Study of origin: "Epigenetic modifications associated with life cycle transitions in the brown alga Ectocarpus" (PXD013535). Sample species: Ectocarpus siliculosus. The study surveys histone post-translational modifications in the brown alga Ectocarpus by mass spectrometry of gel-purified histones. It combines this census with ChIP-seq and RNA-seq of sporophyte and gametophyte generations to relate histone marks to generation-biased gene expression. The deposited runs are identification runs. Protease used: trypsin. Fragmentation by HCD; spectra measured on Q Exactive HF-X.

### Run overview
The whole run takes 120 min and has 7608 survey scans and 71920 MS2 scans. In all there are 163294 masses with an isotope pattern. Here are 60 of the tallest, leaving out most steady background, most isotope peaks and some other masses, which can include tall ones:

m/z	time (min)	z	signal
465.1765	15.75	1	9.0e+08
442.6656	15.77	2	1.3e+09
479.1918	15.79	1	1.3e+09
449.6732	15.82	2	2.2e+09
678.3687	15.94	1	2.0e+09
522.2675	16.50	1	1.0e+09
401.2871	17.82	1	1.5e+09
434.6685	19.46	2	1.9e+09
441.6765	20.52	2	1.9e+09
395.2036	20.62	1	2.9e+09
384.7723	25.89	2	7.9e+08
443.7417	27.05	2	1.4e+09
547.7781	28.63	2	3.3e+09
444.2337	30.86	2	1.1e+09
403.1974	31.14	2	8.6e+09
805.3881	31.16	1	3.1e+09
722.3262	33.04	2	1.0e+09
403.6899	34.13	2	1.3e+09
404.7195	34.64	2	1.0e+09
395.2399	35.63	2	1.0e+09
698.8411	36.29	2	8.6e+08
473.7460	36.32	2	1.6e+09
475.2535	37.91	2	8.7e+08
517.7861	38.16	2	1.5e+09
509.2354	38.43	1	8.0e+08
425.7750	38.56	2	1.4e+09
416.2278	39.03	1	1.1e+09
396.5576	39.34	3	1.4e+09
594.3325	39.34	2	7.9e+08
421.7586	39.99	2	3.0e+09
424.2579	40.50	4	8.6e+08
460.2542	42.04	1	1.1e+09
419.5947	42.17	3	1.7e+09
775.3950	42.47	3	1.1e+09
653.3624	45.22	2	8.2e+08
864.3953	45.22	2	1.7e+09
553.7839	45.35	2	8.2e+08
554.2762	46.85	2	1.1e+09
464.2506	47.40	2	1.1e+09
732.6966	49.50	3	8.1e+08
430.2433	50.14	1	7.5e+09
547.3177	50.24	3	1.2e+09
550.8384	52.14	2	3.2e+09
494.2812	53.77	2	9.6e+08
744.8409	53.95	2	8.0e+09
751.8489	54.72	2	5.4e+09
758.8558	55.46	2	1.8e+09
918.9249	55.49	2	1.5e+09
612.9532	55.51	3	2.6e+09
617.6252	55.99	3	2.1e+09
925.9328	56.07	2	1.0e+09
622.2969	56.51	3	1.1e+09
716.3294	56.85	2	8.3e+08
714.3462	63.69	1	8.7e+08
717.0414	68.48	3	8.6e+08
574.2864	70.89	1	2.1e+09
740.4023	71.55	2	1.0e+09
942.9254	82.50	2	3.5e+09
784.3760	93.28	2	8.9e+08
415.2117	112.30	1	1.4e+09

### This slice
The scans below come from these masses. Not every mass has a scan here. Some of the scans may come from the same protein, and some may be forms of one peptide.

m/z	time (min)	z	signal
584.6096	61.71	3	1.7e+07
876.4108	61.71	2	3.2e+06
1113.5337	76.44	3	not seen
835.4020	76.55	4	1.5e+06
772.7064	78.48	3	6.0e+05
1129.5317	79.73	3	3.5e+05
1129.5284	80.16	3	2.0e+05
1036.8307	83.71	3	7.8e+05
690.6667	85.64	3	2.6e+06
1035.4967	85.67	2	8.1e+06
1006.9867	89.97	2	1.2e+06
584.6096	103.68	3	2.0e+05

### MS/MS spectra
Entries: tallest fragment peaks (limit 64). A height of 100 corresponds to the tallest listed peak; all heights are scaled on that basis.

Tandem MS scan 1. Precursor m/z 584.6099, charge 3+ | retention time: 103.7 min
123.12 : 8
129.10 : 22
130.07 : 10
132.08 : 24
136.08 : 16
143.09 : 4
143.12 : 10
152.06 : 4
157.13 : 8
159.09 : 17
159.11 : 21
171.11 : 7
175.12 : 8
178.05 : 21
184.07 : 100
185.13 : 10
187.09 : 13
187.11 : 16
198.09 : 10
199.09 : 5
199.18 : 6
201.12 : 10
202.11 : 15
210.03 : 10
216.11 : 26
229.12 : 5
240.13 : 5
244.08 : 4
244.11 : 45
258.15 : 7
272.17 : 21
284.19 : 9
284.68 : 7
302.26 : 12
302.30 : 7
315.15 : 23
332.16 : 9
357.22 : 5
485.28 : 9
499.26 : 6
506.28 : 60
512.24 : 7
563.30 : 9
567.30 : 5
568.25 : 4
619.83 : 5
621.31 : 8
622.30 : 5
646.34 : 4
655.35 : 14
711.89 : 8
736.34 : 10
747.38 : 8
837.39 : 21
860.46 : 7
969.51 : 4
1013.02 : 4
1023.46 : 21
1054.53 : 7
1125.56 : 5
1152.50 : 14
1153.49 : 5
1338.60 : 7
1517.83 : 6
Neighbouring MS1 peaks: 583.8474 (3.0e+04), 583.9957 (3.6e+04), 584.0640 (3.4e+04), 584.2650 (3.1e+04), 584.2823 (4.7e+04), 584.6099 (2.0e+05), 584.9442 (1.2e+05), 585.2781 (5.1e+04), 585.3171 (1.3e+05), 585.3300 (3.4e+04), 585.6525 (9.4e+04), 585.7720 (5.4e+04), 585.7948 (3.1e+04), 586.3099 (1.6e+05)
Matched peaks: 159.09 imm(W), 175.12 y1, 216.11 a2, 240.13 internal AVS-H2O, 244.11 b2, 258.15 internal AVS, 272.17 y2, 315.15 b3, 357.22 internal AVSV, 506.28 y4, 512.24 y8^2, 621.31 y5, 736.34 y6, 837.39 y7, 1023.46 y8, 1152.50 y9, 1338.60 y11
Peptide call: GWAVSVEWTDDPHPR (confidence 99%)
From: Ribulose bisphosphate carboxylase small subunit (rbcS, P24395)
Likely interfering peptide: IAM(ox)LAIAGHLTQQNTR (3+, m/z 585.32): 185.13 b2, 332.16 b3, 747.38 y6, 860.46 y7, 1054.53 y9

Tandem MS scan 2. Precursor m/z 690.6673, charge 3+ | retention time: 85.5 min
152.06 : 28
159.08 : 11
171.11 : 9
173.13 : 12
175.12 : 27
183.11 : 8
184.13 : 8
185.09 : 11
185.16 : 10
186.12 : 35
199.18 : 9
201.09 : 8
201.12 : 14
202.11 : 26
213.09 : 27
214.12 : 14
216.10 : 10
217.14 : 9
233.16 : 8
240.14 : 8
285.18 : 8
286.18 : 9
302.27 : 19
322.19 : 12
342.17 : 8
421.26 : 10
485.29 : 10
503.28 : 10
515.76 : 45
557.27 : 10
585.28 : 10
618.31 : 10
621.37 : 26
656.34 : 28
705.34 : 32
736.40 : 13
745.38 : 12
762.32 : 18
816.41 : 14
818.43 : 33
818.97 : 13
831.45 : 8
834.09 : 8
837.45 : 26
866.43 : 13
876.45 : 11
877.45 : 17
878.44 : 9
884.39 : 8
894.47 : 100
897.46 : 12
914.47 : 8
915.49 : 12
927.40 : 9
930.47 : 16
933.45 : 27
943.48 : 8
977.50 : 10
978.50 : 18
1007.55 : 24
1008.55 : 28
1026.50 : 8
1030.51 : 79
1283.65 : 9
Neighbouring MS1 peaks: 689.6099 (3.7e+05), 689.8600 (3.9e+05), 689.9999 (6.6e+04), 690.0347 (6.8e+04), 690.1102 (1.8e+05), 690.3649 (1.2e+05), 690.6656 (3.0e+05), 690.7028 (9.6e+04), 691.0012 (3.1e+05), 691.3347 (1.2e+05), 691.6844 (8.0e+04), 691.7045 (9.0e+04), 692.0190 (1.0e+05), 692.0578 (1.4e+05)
Matched peaks: 173.13 a2, 183.11 b2-H2O, 201.12 b2, 503.28 y4, 515.76 y9^2, 618.31 y5, 705.34 y6, 762.32 b7-H2O, 818.43 y7, 927.40 b8, 933.45 y8, 1030.51 y9
Peptide call: VTQGC(cam)FSFLPDLSDDQIK (confidence 90%)
From: Ribulose bisphosphate carboxylase small subunit (rbcS, P24395)

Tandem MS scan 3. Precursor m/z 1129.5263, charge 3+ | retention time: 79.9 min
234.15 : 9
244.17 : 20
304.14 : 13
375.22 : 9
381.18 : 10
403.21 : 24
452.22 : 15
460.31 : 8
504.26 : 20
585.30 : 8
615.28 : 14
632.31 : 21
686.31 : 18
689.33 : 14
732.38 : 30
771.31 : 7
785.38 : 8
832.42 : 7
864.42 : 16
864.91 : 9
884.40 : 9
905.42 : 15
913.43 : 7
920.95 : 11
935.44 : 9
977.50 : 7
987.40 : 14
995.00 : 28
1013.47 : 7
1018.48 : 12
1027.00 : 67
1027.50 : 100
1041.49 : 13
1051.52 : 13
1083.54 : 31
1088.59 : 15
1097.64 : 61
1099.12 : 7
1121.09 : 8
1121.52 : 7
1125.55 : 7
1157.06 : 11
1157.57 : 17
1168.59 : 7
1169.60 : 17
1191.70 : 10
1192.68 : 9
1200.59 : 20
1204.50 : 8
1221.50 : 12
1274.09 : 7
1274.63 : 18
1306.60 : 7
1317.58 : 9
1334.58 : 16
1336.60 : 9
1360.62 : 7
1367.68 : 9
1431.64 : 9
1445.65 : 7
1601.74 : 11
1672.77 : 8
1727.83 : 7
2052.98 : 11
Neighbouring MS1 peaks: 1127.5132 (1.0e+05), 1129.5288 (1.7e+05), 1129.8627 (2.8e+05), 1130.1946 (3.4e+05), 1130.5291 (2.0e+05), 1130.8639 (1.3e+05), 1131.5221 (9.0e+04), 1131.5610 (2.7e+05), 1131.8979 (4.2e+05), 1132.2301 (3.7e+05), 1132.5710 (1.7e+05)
Matched peaks: 234.15 y2, 304.14 b2, 375.22 a3, 403.21 b3, 504.26 b4, 585.30 y10^2, 632.31 b5, 686.31 y6, 689.33 b6, 785.38 y7, 864.42 y15^2, 913.43 y8, 920.95 y16^2, 987.40 b8, 1018.48 y18-NH3^2, 1027.00 y18^2, 1027.50 y18^2+i, 1041.49 y9, 1083.54 y19^2, 1157.06 y20^2, 1157.57 y20^2+i, 1169.60 y10, 1200.59 y21^2, 1221.50 b10, 1317.58 b11-NH3, 1334.58 b11, 1431.64 b12, 1727.83 y15, 2052.98 y18
Peptide call: M(ox)RVTQGC(triox)FSFLPDLSDDQIKQQVSYAMSK (confidence 85%)
From: Ribulose bisphosphate carboxylase small subunit (rbcS, P24395)

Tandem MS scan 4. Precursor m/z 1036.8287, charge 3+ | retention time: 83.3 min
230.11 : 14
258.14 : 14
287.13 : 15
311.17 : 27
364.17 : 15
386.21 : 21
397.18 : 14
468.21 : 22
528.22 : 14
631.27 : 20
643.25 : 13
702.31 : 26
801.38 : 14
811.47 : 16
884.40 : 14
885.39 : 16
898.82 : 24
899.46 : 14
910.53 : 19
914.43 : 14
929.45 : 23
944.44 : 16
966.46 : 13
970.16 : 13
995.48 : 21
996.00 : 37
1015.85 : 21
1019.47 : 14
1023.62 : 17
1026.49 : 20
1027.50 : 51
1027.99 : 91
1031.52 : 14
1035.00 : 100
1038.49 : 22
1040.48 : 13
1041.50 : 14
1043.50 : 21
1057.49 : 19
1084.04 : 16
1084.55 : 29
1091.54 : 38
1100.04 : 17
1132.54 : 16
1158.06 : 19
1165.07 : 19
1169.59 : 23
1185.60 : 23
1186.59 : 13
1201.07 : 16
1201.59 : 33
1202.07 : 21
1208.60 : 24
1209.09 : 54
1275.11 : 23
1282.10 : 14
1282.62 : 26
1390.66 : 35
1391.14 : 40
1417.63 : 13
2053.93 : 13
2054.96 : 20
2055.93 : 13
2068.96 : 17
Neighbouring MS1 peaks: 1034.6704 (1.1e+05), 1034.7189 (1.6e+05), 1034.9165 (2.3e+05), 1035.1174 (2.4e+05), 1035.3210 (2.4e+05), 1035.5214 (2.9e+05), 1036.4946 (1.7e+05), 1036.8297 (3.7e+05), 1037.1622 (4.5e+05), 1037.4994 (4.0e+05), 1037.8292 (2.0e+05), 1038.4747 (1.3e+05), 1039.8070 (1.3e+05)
Matched peaks: 287.13 internal TQG, 311.17 b3-H2O, 386.21 b4, 528.22 b5-H2O, 643.25 internal PDLSDD, 702.31 y6, 801.38 y7, 929.45 y8, 1026.49 b18^2, 1035.00 y18^2, 1040.48 b9, 1057.49 y9, 1091.54 y19^2, 1165.07 y20^2, 1185.60 y10, 1208.60 y21^2, 1282.10 y22^2, 1390.66 y24^2, 2068.96 y18
Peptide call: VTQGC(cam)FSFLPDLSDDQIKQQVSYAM(ox)SK (confidence 90%)
From: Ribulose bisphosphate carboxylase small subunit (rbcS, P24395)

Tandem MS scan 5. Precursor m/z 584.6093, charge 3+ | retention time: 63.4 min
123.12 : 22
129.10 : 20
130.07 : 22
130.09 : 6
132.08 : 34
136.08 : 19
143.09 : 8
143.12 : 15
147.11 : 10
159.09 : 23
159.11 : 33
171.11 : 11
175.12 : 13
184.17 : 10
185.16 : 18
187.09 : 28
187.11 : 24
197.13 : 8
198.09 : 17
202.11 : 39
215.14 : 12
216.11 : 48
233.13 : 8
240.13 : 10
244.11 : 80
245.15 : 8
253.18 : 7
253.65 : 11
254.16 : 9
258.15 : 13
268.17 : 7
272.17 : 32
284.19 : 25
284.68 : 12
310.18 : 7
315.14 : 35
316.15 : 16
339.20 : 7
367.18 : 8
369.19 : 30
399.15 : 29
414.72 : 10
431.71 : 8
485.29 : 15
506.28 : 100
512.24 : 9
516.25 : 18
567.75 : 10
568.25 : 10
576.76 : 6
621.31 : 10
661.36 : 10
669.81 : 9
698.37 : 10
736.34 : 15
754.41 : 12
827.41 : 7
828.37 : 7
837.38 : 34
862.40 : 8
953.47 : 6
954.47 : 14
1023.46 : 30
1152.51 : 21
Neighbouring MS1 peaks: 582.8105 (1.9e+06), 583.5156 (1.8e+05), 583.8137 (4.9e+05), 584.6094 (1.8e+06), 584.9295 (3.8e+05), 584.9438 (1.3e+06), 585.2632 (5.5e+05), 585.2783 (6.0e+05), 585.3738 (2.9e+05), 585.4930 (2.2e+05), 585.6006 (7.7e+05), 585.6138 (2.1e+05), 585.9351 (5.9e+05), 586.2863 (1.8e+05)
The same precursor as scan 1, but 40 min earlier. Shared peaks include scan 1's y2, y4, y5, y6, y7, y8, y8^2 and y9.
Matched peaks: 143.12 internal AV-CO, 159.09 imm(W), 159.11 internal VS-CO, 171.11 internal AV, 175.12 y1, 187.11 internal VS, 216.11 a2, 240.13 internal AVS-H2O, 244.11 b2, 253.65 y4^2, 254.16 y2-H2O, 258.15 internal AVS, 272.17 y2, 315.14 b3, 316.15 internal SVE, 506.28 y4, 512.24 y8^2, 567.75 y9-H2O^2, 568.25 y9-H2O^2+i, 576.76 y9^2, 621.31 y5, 669.81 y11^2, 736.34 y6, 837.38 y7, 1023.46 y8, 1152.51 y9
Peptide call: GWAVSVEWTDDPHPR (confidence 99%)
From: Ribulose bisphosphate carboxylase small subunit (rbcS, P24395)

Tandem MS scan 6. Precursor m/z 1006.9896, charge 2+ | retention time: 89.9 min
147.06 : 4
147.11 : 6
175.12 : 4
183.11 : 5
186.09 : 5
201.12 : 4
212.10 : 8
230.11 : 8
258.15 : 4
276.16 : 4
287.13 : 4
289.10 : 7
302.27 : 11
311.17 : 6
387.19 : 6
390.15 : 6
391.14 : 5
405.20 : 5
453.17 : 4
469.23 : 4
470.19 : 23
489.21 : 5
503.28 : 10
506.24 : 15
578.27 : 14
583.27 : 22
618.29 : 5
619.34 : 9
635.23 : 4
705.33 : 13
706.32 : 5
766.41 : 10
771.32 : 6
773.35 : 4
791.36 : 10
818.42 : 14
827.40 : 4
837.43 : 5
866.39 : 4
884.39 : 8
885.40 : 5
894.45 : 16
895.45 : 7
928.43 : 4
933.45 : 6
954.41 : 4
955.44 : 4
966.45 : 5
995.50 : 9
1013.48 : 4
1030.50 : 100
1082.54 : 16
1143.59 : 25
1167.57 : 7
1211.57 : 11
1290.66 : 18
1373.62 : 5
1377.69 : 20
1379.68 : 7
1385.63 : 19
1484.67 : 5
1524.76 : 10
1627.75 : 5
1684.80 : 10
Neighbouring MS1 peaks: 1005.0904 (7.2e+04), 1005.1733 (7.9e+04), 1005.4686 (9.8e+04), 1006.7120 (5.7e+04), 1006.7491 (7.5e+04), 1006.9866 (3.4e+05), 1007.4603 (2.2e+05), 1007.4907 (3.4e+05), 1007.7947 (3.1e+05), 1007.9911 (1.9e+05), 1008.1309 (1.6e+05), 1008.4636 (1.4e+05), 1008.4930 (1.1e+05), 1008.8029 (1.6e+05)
Relative to scan 2, the neutral mass is about 57.02 Da lighter. Recurring here: scan 2's b2, y4, y6, y7, y8 and y9.
Matched peaks: 147.11 y1, 183.11 b2-H2O, 186.09 internal QG, 201.12 b2, 212.10 internal TQ-H2O, 230.11 internal TQ, 287.13 internal TQG, 289.10 internal QGC, 311.17 b3-H2O, 390.15 internal TQGC, 489.21 b5, 503.28 y4, 705.33 y6, 818.42 y7, 933.45 y8, 966.45 b9-NH3, 1013.48 y9-NH3, 1030.50 y9, 1143.59 y10, 1290.66 y11, 1377.69 y12, 1524.76 y13, 1627.75 y14, 1684.80 y15
Peptide call: VTQGCFSFLPDLSDDQIK (confidence 99%)
From: Ribulose bisphosphate carboxylase small subunit (rbcS, P24395)

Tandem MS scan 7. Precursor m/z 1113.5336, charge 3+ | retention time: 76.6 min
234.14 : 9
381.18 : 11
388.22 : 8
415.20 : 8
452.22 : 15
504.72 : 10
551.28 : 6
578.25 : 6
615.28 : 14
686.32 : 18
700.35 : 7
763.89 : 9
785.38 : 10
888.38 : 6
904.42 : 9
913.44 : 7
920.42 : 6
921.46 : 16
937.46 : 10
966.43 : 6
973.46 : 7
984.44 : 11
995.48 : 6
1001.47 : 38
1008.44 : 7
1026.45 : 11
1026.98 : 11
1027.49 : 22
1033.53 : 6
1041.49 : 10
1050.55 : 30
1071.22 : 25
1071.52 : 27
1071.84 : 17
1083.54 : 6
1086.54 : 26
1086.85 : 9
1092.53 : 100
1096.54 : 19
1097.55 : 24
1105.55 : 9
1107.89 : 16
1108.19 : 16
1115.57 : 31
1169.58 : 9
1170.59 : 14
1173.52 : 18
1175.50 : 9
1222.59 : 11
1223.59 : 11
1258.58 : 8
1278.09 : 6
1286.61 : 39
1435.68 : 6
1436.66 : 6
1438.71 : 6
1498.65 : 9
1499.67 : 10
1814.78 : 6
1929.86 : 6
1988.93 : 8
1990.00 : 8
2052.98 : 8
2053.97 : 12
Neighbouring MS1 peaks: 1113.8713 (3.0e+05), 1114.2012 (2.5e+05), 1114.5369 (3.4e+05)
Against scan 3, the neutral mass is about 47.98 Da lighter. The peaks in common include scan 3's y6, y7, y8, y9, y10, y18, y18^2 and y19^2. Moved by the same mass: scan 3's b10 to 1173.52, b11 to 1286.61.
Matched peaks: 234.14 y2, 504.72 b9-H2O^2, 578.25 b10-H2O^2, 615.28 b5-NH3, 686.32 y6, 785.38 y7, 913.44 y8, 1008.44 b9-H2O, 1026.45 b9, 1026.98 y18^2, 1041.49 y9, 1083.54 y19^2, 1169.58 y10, 1173.52 b10, 1222.59 b11-CH4SO, 1286.61 b11, 1498.65 b13, 2052.98 y18, 2053.97 y18+i
Peptide call: M(ox)RVTQGCFSFLPDLSDDQIKQQVSYAMSK (confidence 90%)
From: Ribulose bisphosphate carboxylase small subunit (rbcS, P24395)

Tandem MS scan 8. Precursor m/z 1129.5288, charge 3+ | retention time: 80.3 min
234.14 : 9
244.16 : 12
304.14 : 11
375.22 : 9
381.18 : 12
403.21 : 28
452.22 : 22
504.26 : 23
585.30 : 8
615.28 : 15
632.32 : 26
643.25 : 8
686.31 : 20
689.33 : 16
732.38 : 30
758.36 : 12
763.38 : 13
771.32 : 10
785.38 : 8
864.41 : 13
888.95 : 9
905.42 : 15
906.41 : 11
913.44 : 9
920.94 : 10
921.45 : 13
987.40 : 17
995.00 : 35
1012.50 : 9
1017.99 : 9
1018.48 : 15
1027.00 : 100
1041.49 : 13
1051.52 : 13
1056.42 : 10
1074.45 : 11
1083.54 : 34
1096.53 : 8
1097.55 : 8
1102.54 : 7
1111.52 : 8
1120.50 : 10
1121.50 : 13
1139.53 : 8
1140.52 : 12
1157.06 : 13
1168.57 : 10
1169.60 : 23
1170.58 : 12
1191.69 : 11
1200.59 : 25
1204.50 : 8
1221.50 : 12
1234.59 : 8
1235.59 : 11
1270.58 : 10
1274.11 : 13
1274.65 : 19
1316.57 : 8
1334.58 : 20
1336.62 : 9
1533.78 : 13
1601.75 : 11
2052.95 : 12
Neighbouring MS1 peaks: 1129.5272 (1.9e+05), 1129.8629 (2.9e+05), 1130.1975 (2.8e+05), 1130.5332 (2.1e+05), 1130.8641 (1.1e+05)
The same precursor as scan 3 and at about the same time. The peaks in common include that scan's y10^2, y15^2, y16^2, y18, y18^2, y19^2, y20^2 and y21^2.
Matched peaks: 234.14 y2, 304.14 b2, 375.22 a3, 403.21 b3, 504.26 b4, 585.30 y10^2, 632.32 b5, 643.25 internal PDLSDD, 686.31 y6, 689.33 b6, 763.38 y13^2, 785.38 y7, 864.41 y15^2, 913.44 y8, 920.94 y16^2, 921.45 y16^2+i, 987.40 b8, 1017.99 y18-H2O^2, 1018.48 y18-NH3^2, 1027.00 y18^2, 1041.49 y9, 1056.42 b9-H2O, 1074.45 b9, 1083.54 y19^2, 1157.06 y20^2, 1169.60 y10, 1200.59 y21^2, 1221.50 b10, 1270.58 b11-CH4SO, 1274.11 y22^2, 1316.57 b11-H2O, 1334.58 b11, 2052.95 y18
Peptide call: M(ox)RVTQGC(triox)FSFLPDLSDDQIKQQVSYAMSK (confidence 90%)
From: Ribulose bisphosphate carboxylase small subunit (rbcS, P24395)

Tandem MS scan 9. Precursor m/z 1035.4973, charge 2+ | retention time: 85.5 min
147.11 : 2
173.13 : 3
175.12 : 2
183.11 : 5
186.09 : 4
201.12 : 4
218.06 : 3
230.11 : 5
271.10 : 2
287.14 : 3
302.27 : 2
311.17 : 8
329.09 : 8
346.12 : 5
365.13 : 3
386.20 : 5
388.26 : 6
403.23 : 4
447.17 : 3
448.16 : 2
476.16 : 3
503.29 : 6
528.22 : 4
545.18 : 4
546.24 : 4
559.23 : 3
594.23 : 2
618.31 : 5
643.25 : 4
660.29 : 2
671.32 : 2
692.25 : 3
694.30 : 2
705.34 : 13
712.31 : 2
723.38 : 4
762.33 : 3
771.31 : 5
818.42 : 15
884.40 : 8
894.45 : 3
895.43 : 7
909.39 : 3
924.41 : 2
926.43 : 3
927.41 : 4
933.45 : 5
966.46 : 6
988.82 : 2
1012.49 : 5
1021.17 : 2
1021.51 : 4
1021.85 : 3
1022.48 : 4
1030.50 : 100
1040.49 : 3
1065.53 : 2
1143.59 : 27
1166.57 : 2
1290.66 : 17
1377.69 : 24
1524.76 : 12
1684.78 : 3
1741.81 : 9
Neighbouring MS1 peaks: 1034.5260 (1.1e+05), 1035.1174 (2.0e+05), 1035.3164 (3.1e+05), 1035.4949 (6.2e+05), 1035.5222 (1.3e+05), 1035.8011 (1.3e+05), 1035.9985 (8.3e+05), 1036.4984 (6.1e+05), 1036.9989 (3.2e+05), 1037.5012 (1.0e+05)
The same neutral mass as scan 2, in a different charge state and at about the same time. The peaks in common include that scan's b2, y4, y5, y6, y7, y8 and y9.
Matched peaks: 147.11 y1, 173.13 a2, 183.11 b2-H2O, 186.09 internal QG, 201.12 b2, 218.06 internal GC(cam), 230.11 internal TQ, 287.14 internal TQG, 311.17 b3-H2O, 346.12 internal QGC(cam), 365.13 internal GC(cam)F, 386.20 b4, 388.26 y3, 447.17 internal TQGC(cam), 503.29 y4, 528.22 b5-H2O, 546.24 b5, 618.31 y5, 643.25 internal PDLSDD, 705.34 y6, 762.33 b7-H2O, 818.42 y7, 909.39 b8-H2O, 926.43 y16-H2O^2, 933.45 y8, 1012.49 y9-H2O, 1022.48 b9-H2O, 1030.50 y9, 1040.49 b9, 1143.59 y10, 1290.66 y11, 1377.69 y12, 1524.76 y13, 1684.78 y14, 1741.81 y15
Peptide call: VTQGC(cam)FSFLPDLSDDQIK (confidence 99%)
From: Ribulose bisphosphate carboxylase small subunit (rbcS, P24395)

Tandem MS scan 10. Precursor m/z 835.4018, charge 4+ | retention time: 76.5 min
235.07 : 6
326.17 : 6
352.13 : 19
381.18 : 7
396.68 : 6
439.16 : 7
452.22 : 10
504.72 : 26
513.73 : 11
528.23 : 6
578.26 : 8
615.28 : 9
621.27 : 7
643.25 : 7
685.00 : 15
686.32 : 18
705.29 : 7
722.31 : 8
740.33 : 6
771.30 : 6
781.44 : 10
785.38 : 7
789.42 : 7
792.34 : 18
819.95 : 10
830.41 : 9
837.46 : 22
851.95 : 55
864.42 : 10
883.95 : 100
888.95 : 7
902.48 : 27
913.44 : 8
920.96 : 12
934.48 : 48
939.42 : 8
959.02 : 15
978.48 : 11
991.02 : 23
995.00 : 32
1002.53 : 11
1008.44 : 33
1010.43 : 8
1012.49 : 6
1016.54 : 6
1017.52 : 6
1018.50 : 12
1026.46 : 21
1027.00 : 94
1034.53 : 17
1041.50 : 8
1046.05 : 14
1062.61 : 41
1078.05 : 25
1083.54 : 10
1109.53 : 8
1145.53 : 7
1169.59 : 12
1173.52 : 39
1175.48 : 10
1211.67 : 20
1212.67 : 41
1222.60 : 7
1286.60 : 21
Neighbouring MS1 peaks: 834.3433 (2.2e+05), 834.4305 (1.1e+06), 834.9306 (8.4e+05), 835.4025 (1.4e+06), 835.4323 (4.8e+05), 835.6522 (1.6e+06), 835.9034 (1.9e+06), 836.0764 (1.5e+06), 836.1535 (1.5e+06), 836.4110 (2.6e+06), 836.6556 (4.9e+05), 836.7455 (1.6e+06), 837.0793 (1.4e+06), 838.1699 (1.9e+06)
The same neutral mass as scan 7, in a different charge state and at about the same time. The peaks in common include that scan's b11, y6, y7, y8, y9, y10, y18^2 and y19^2.
Matched peaks: 326.17 internal LPD, 396.68 b7^2, 504.72 b9-H2O^2, 513.73 b9^2, 578.26 b10-H2O^2, 643.25 internal PDLSDD, 685.00 y18^3, 686.32 y6, 785.38 y7, 792.34 b7, 864.42 y15^2, 913.44 y8, 920.96 y16^2, 939.42 b8, 978.48 y17^2, 1008.44 b9-H2O, 1012.49 y27^3, 1026.46 b9, 1027.00 y18^2, 1041.50 y9, 1083.54 y19^2, 1145.53 a10, 1169.59 y10, 1173.52 b10, 1222.60 b11-CH4SO, 1286.60 b11
Peptide call: M(ox)RVTQGCFSFLPDLSDDQIKQQVSYAMSK (confidence 99%)
From: Ribulose bisphosphate carboxylase small subunit (rbcS, P24395)

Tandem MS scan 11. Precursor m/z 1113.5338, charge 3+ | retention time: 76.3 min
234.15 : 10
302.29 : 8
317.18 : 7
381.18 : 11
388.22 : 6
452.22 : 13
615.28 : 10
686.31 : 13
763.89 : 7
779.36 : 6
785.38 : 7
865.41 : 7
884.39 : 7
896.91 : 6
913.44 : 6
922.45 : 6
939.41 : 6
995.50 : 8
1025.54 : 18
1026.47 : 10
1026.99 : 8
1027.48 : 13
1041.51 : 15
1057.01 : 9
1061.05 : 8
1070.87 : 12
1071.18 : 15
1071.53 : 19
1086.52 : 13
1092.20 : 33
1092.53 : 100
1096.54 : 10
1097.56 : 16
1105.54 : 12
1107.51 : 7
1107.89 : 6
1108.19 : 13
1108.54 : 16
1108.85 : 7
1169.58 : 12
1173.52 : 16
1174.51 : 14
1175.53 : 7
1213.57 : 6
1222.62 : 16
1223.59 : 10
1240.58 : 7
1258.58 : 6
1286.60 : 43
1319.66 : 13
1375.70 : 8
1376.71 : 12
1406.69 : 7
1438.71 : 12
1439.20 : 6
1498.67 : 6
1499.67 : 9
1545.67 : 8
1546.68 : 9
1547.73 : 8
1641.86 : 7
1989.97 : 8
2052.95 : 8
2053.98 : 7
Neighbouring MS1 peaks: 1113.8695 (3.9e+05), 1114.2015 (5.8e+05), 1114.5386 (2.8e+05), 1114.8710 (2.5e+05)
The same precursor as scan 7 and at about the same time. The peaks in common include scan 7's y2, y6, y7, y8, y9, y10, y18 and y18^2.
Matched peaks: 234.15 y2, 686.31 y6, 785.38 y7, 913.44 y8, 939.41 b8, 1026.99 y18^2, 1041.51 y9, 1092.20 parent-CH4SO^3, 1092.53 parent-CH4SO^3+i, 1107.51 parent-H2O^3, 1169.58 y10, 1173.52 b10, 1213.57 b21^2, 1286.60 b11, 1319.66 b12-CH4SO, 1498.67 b13, 1499.67 b13+i, 2052.95 y18
Peptide call: M(ox)RVTQGCFSFLPDLSDDQIKQQVSYAMSK (confidence 90%)
From: Ribulose bisphosphate carboxylase small subunit (rbcS, P24395)

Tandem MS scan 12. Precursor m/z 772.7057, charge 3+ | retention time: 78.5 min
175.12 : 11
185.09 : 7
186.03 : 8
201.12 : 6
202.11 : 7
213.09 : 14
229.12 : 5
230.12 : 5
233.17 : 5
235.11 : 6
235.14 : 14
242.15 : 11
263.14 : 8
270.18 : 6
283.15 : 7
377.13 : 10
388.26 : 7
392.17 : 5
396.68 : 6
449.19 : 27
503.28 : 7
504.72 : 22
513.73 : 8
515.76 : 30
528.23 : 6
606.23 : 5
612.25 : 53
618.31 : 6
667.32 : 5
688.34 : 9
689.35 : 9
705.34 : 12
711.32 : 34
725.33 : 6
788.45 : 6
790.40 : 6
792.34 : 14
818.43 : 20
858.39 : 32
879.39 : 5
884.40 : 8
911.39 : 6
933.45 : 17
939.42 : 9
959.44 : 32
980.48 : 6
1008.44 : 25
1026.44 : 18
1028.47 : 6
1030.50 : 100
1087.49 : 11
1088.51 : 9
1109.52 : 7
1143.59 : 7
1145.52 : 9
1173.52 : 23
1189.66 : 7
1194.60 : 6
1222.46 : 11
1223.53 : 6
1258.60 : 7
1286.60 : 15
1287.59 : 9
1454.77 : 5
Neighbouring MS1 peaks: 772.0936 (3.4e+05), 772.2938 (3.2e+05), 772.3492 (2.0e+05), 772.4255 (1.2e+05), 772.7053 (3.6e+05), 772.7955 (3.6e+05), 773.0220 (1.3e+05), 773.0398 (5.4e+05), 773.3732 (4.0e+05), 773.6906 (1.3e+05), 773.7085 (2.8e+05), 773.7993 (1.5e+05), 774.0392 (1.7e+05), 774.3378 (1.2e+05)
Relative to scan 10, this peptide measures about 1022.48 Da lighter. Shared peaks include scan 10's b7, b7^2, b8, b9, b9^2, b10 and b11. Moved by the same mass, divided by the ion's charge: that scan's y18^2 to 515.76 (y9^2 here).
Matched peaks: 185.09 internal PD-CO, 201.12 internal VT, 202.11 b3^2, 213.09 internal PD, 229.12 internal DL, 230.12 internal TQ, 235.11 internal FS, 242.15 internal QI, 388.26 y3, 396.68 b7^2, 503.28 y4, 504.72 b9-H2O^2, 513.73 b9^2, 515.76 y9^2, 528.23 internal PDLSD, 618.31 y5, 689.35 b6, 705.34 y6, 792.34 b7, 818.43 y7, 933.45 y8, 939.42 b8, 1008.44 b9-H2O, 1026.44 b9, 1030.50 y9, 1109.52 b10-CH4SO, 1143.59 y10, 1145.52 a10, 1173.52 b10, 1258.60 a11, 1286.60 b11
Peptide call: M(ox)RVTQGCFSFLPDLSDDQIK (confidence 99%)
From: Ribulose bisphosphate carboxylase small subunit (rbcS, P24395)

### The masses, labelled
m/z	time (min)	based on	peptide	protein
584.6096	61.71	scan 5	GWAVSVEWTDDPHPR	rbcS
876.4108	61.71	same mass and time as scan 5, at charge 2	GWAVSVEWTDDPHPR	rbcS
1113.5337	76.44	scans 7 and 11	M(ox)RVTQGCFSFLPDLSDDQIKQQVSYAMSK	rbcS
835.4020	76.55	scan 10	M(ox)RVTQGCFSFLPDLSDDQIKQQVSYAMSK	rbcS
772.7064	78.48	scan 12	M(ox)RVTQGCFSFLPDLSDDQIK	rbcS
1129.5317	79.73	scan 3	M(ox)RVTQGC(triox)FSFLPDLSDDQIKQQVSYAMSK	rbcS
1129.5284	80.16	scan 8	M(ox)RVTQGC(triox)FSFLPDLSDDQIKQQVSYAMSK	rbcS
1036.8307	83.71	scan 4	VTQGC(cam)FSFLPDLSDDQIKQQVSYAM(ox)SK	rbcS
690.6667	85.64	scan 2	VTQGC(cam)FSFLPDLSDDQIK	rbcS
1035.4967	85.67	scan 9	VTQGC(cam)FSFLPDLSDDQIK	rbcS
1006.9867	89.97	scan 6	VTQGCFSFLPDLSDDQIK	rbcS
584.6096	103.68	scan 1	GWAVSVEWTDDPHPR	rbcS

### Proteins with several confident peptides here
- Scans 1, 2, 3, 4, 5, 6, 7, 8, 9, 10, 11 and 12: 5 peptides of Ribulose bisphosphate carboxylase small subunit (rbcS, P24395). These scans cover residues 1-44 of its 139 residues.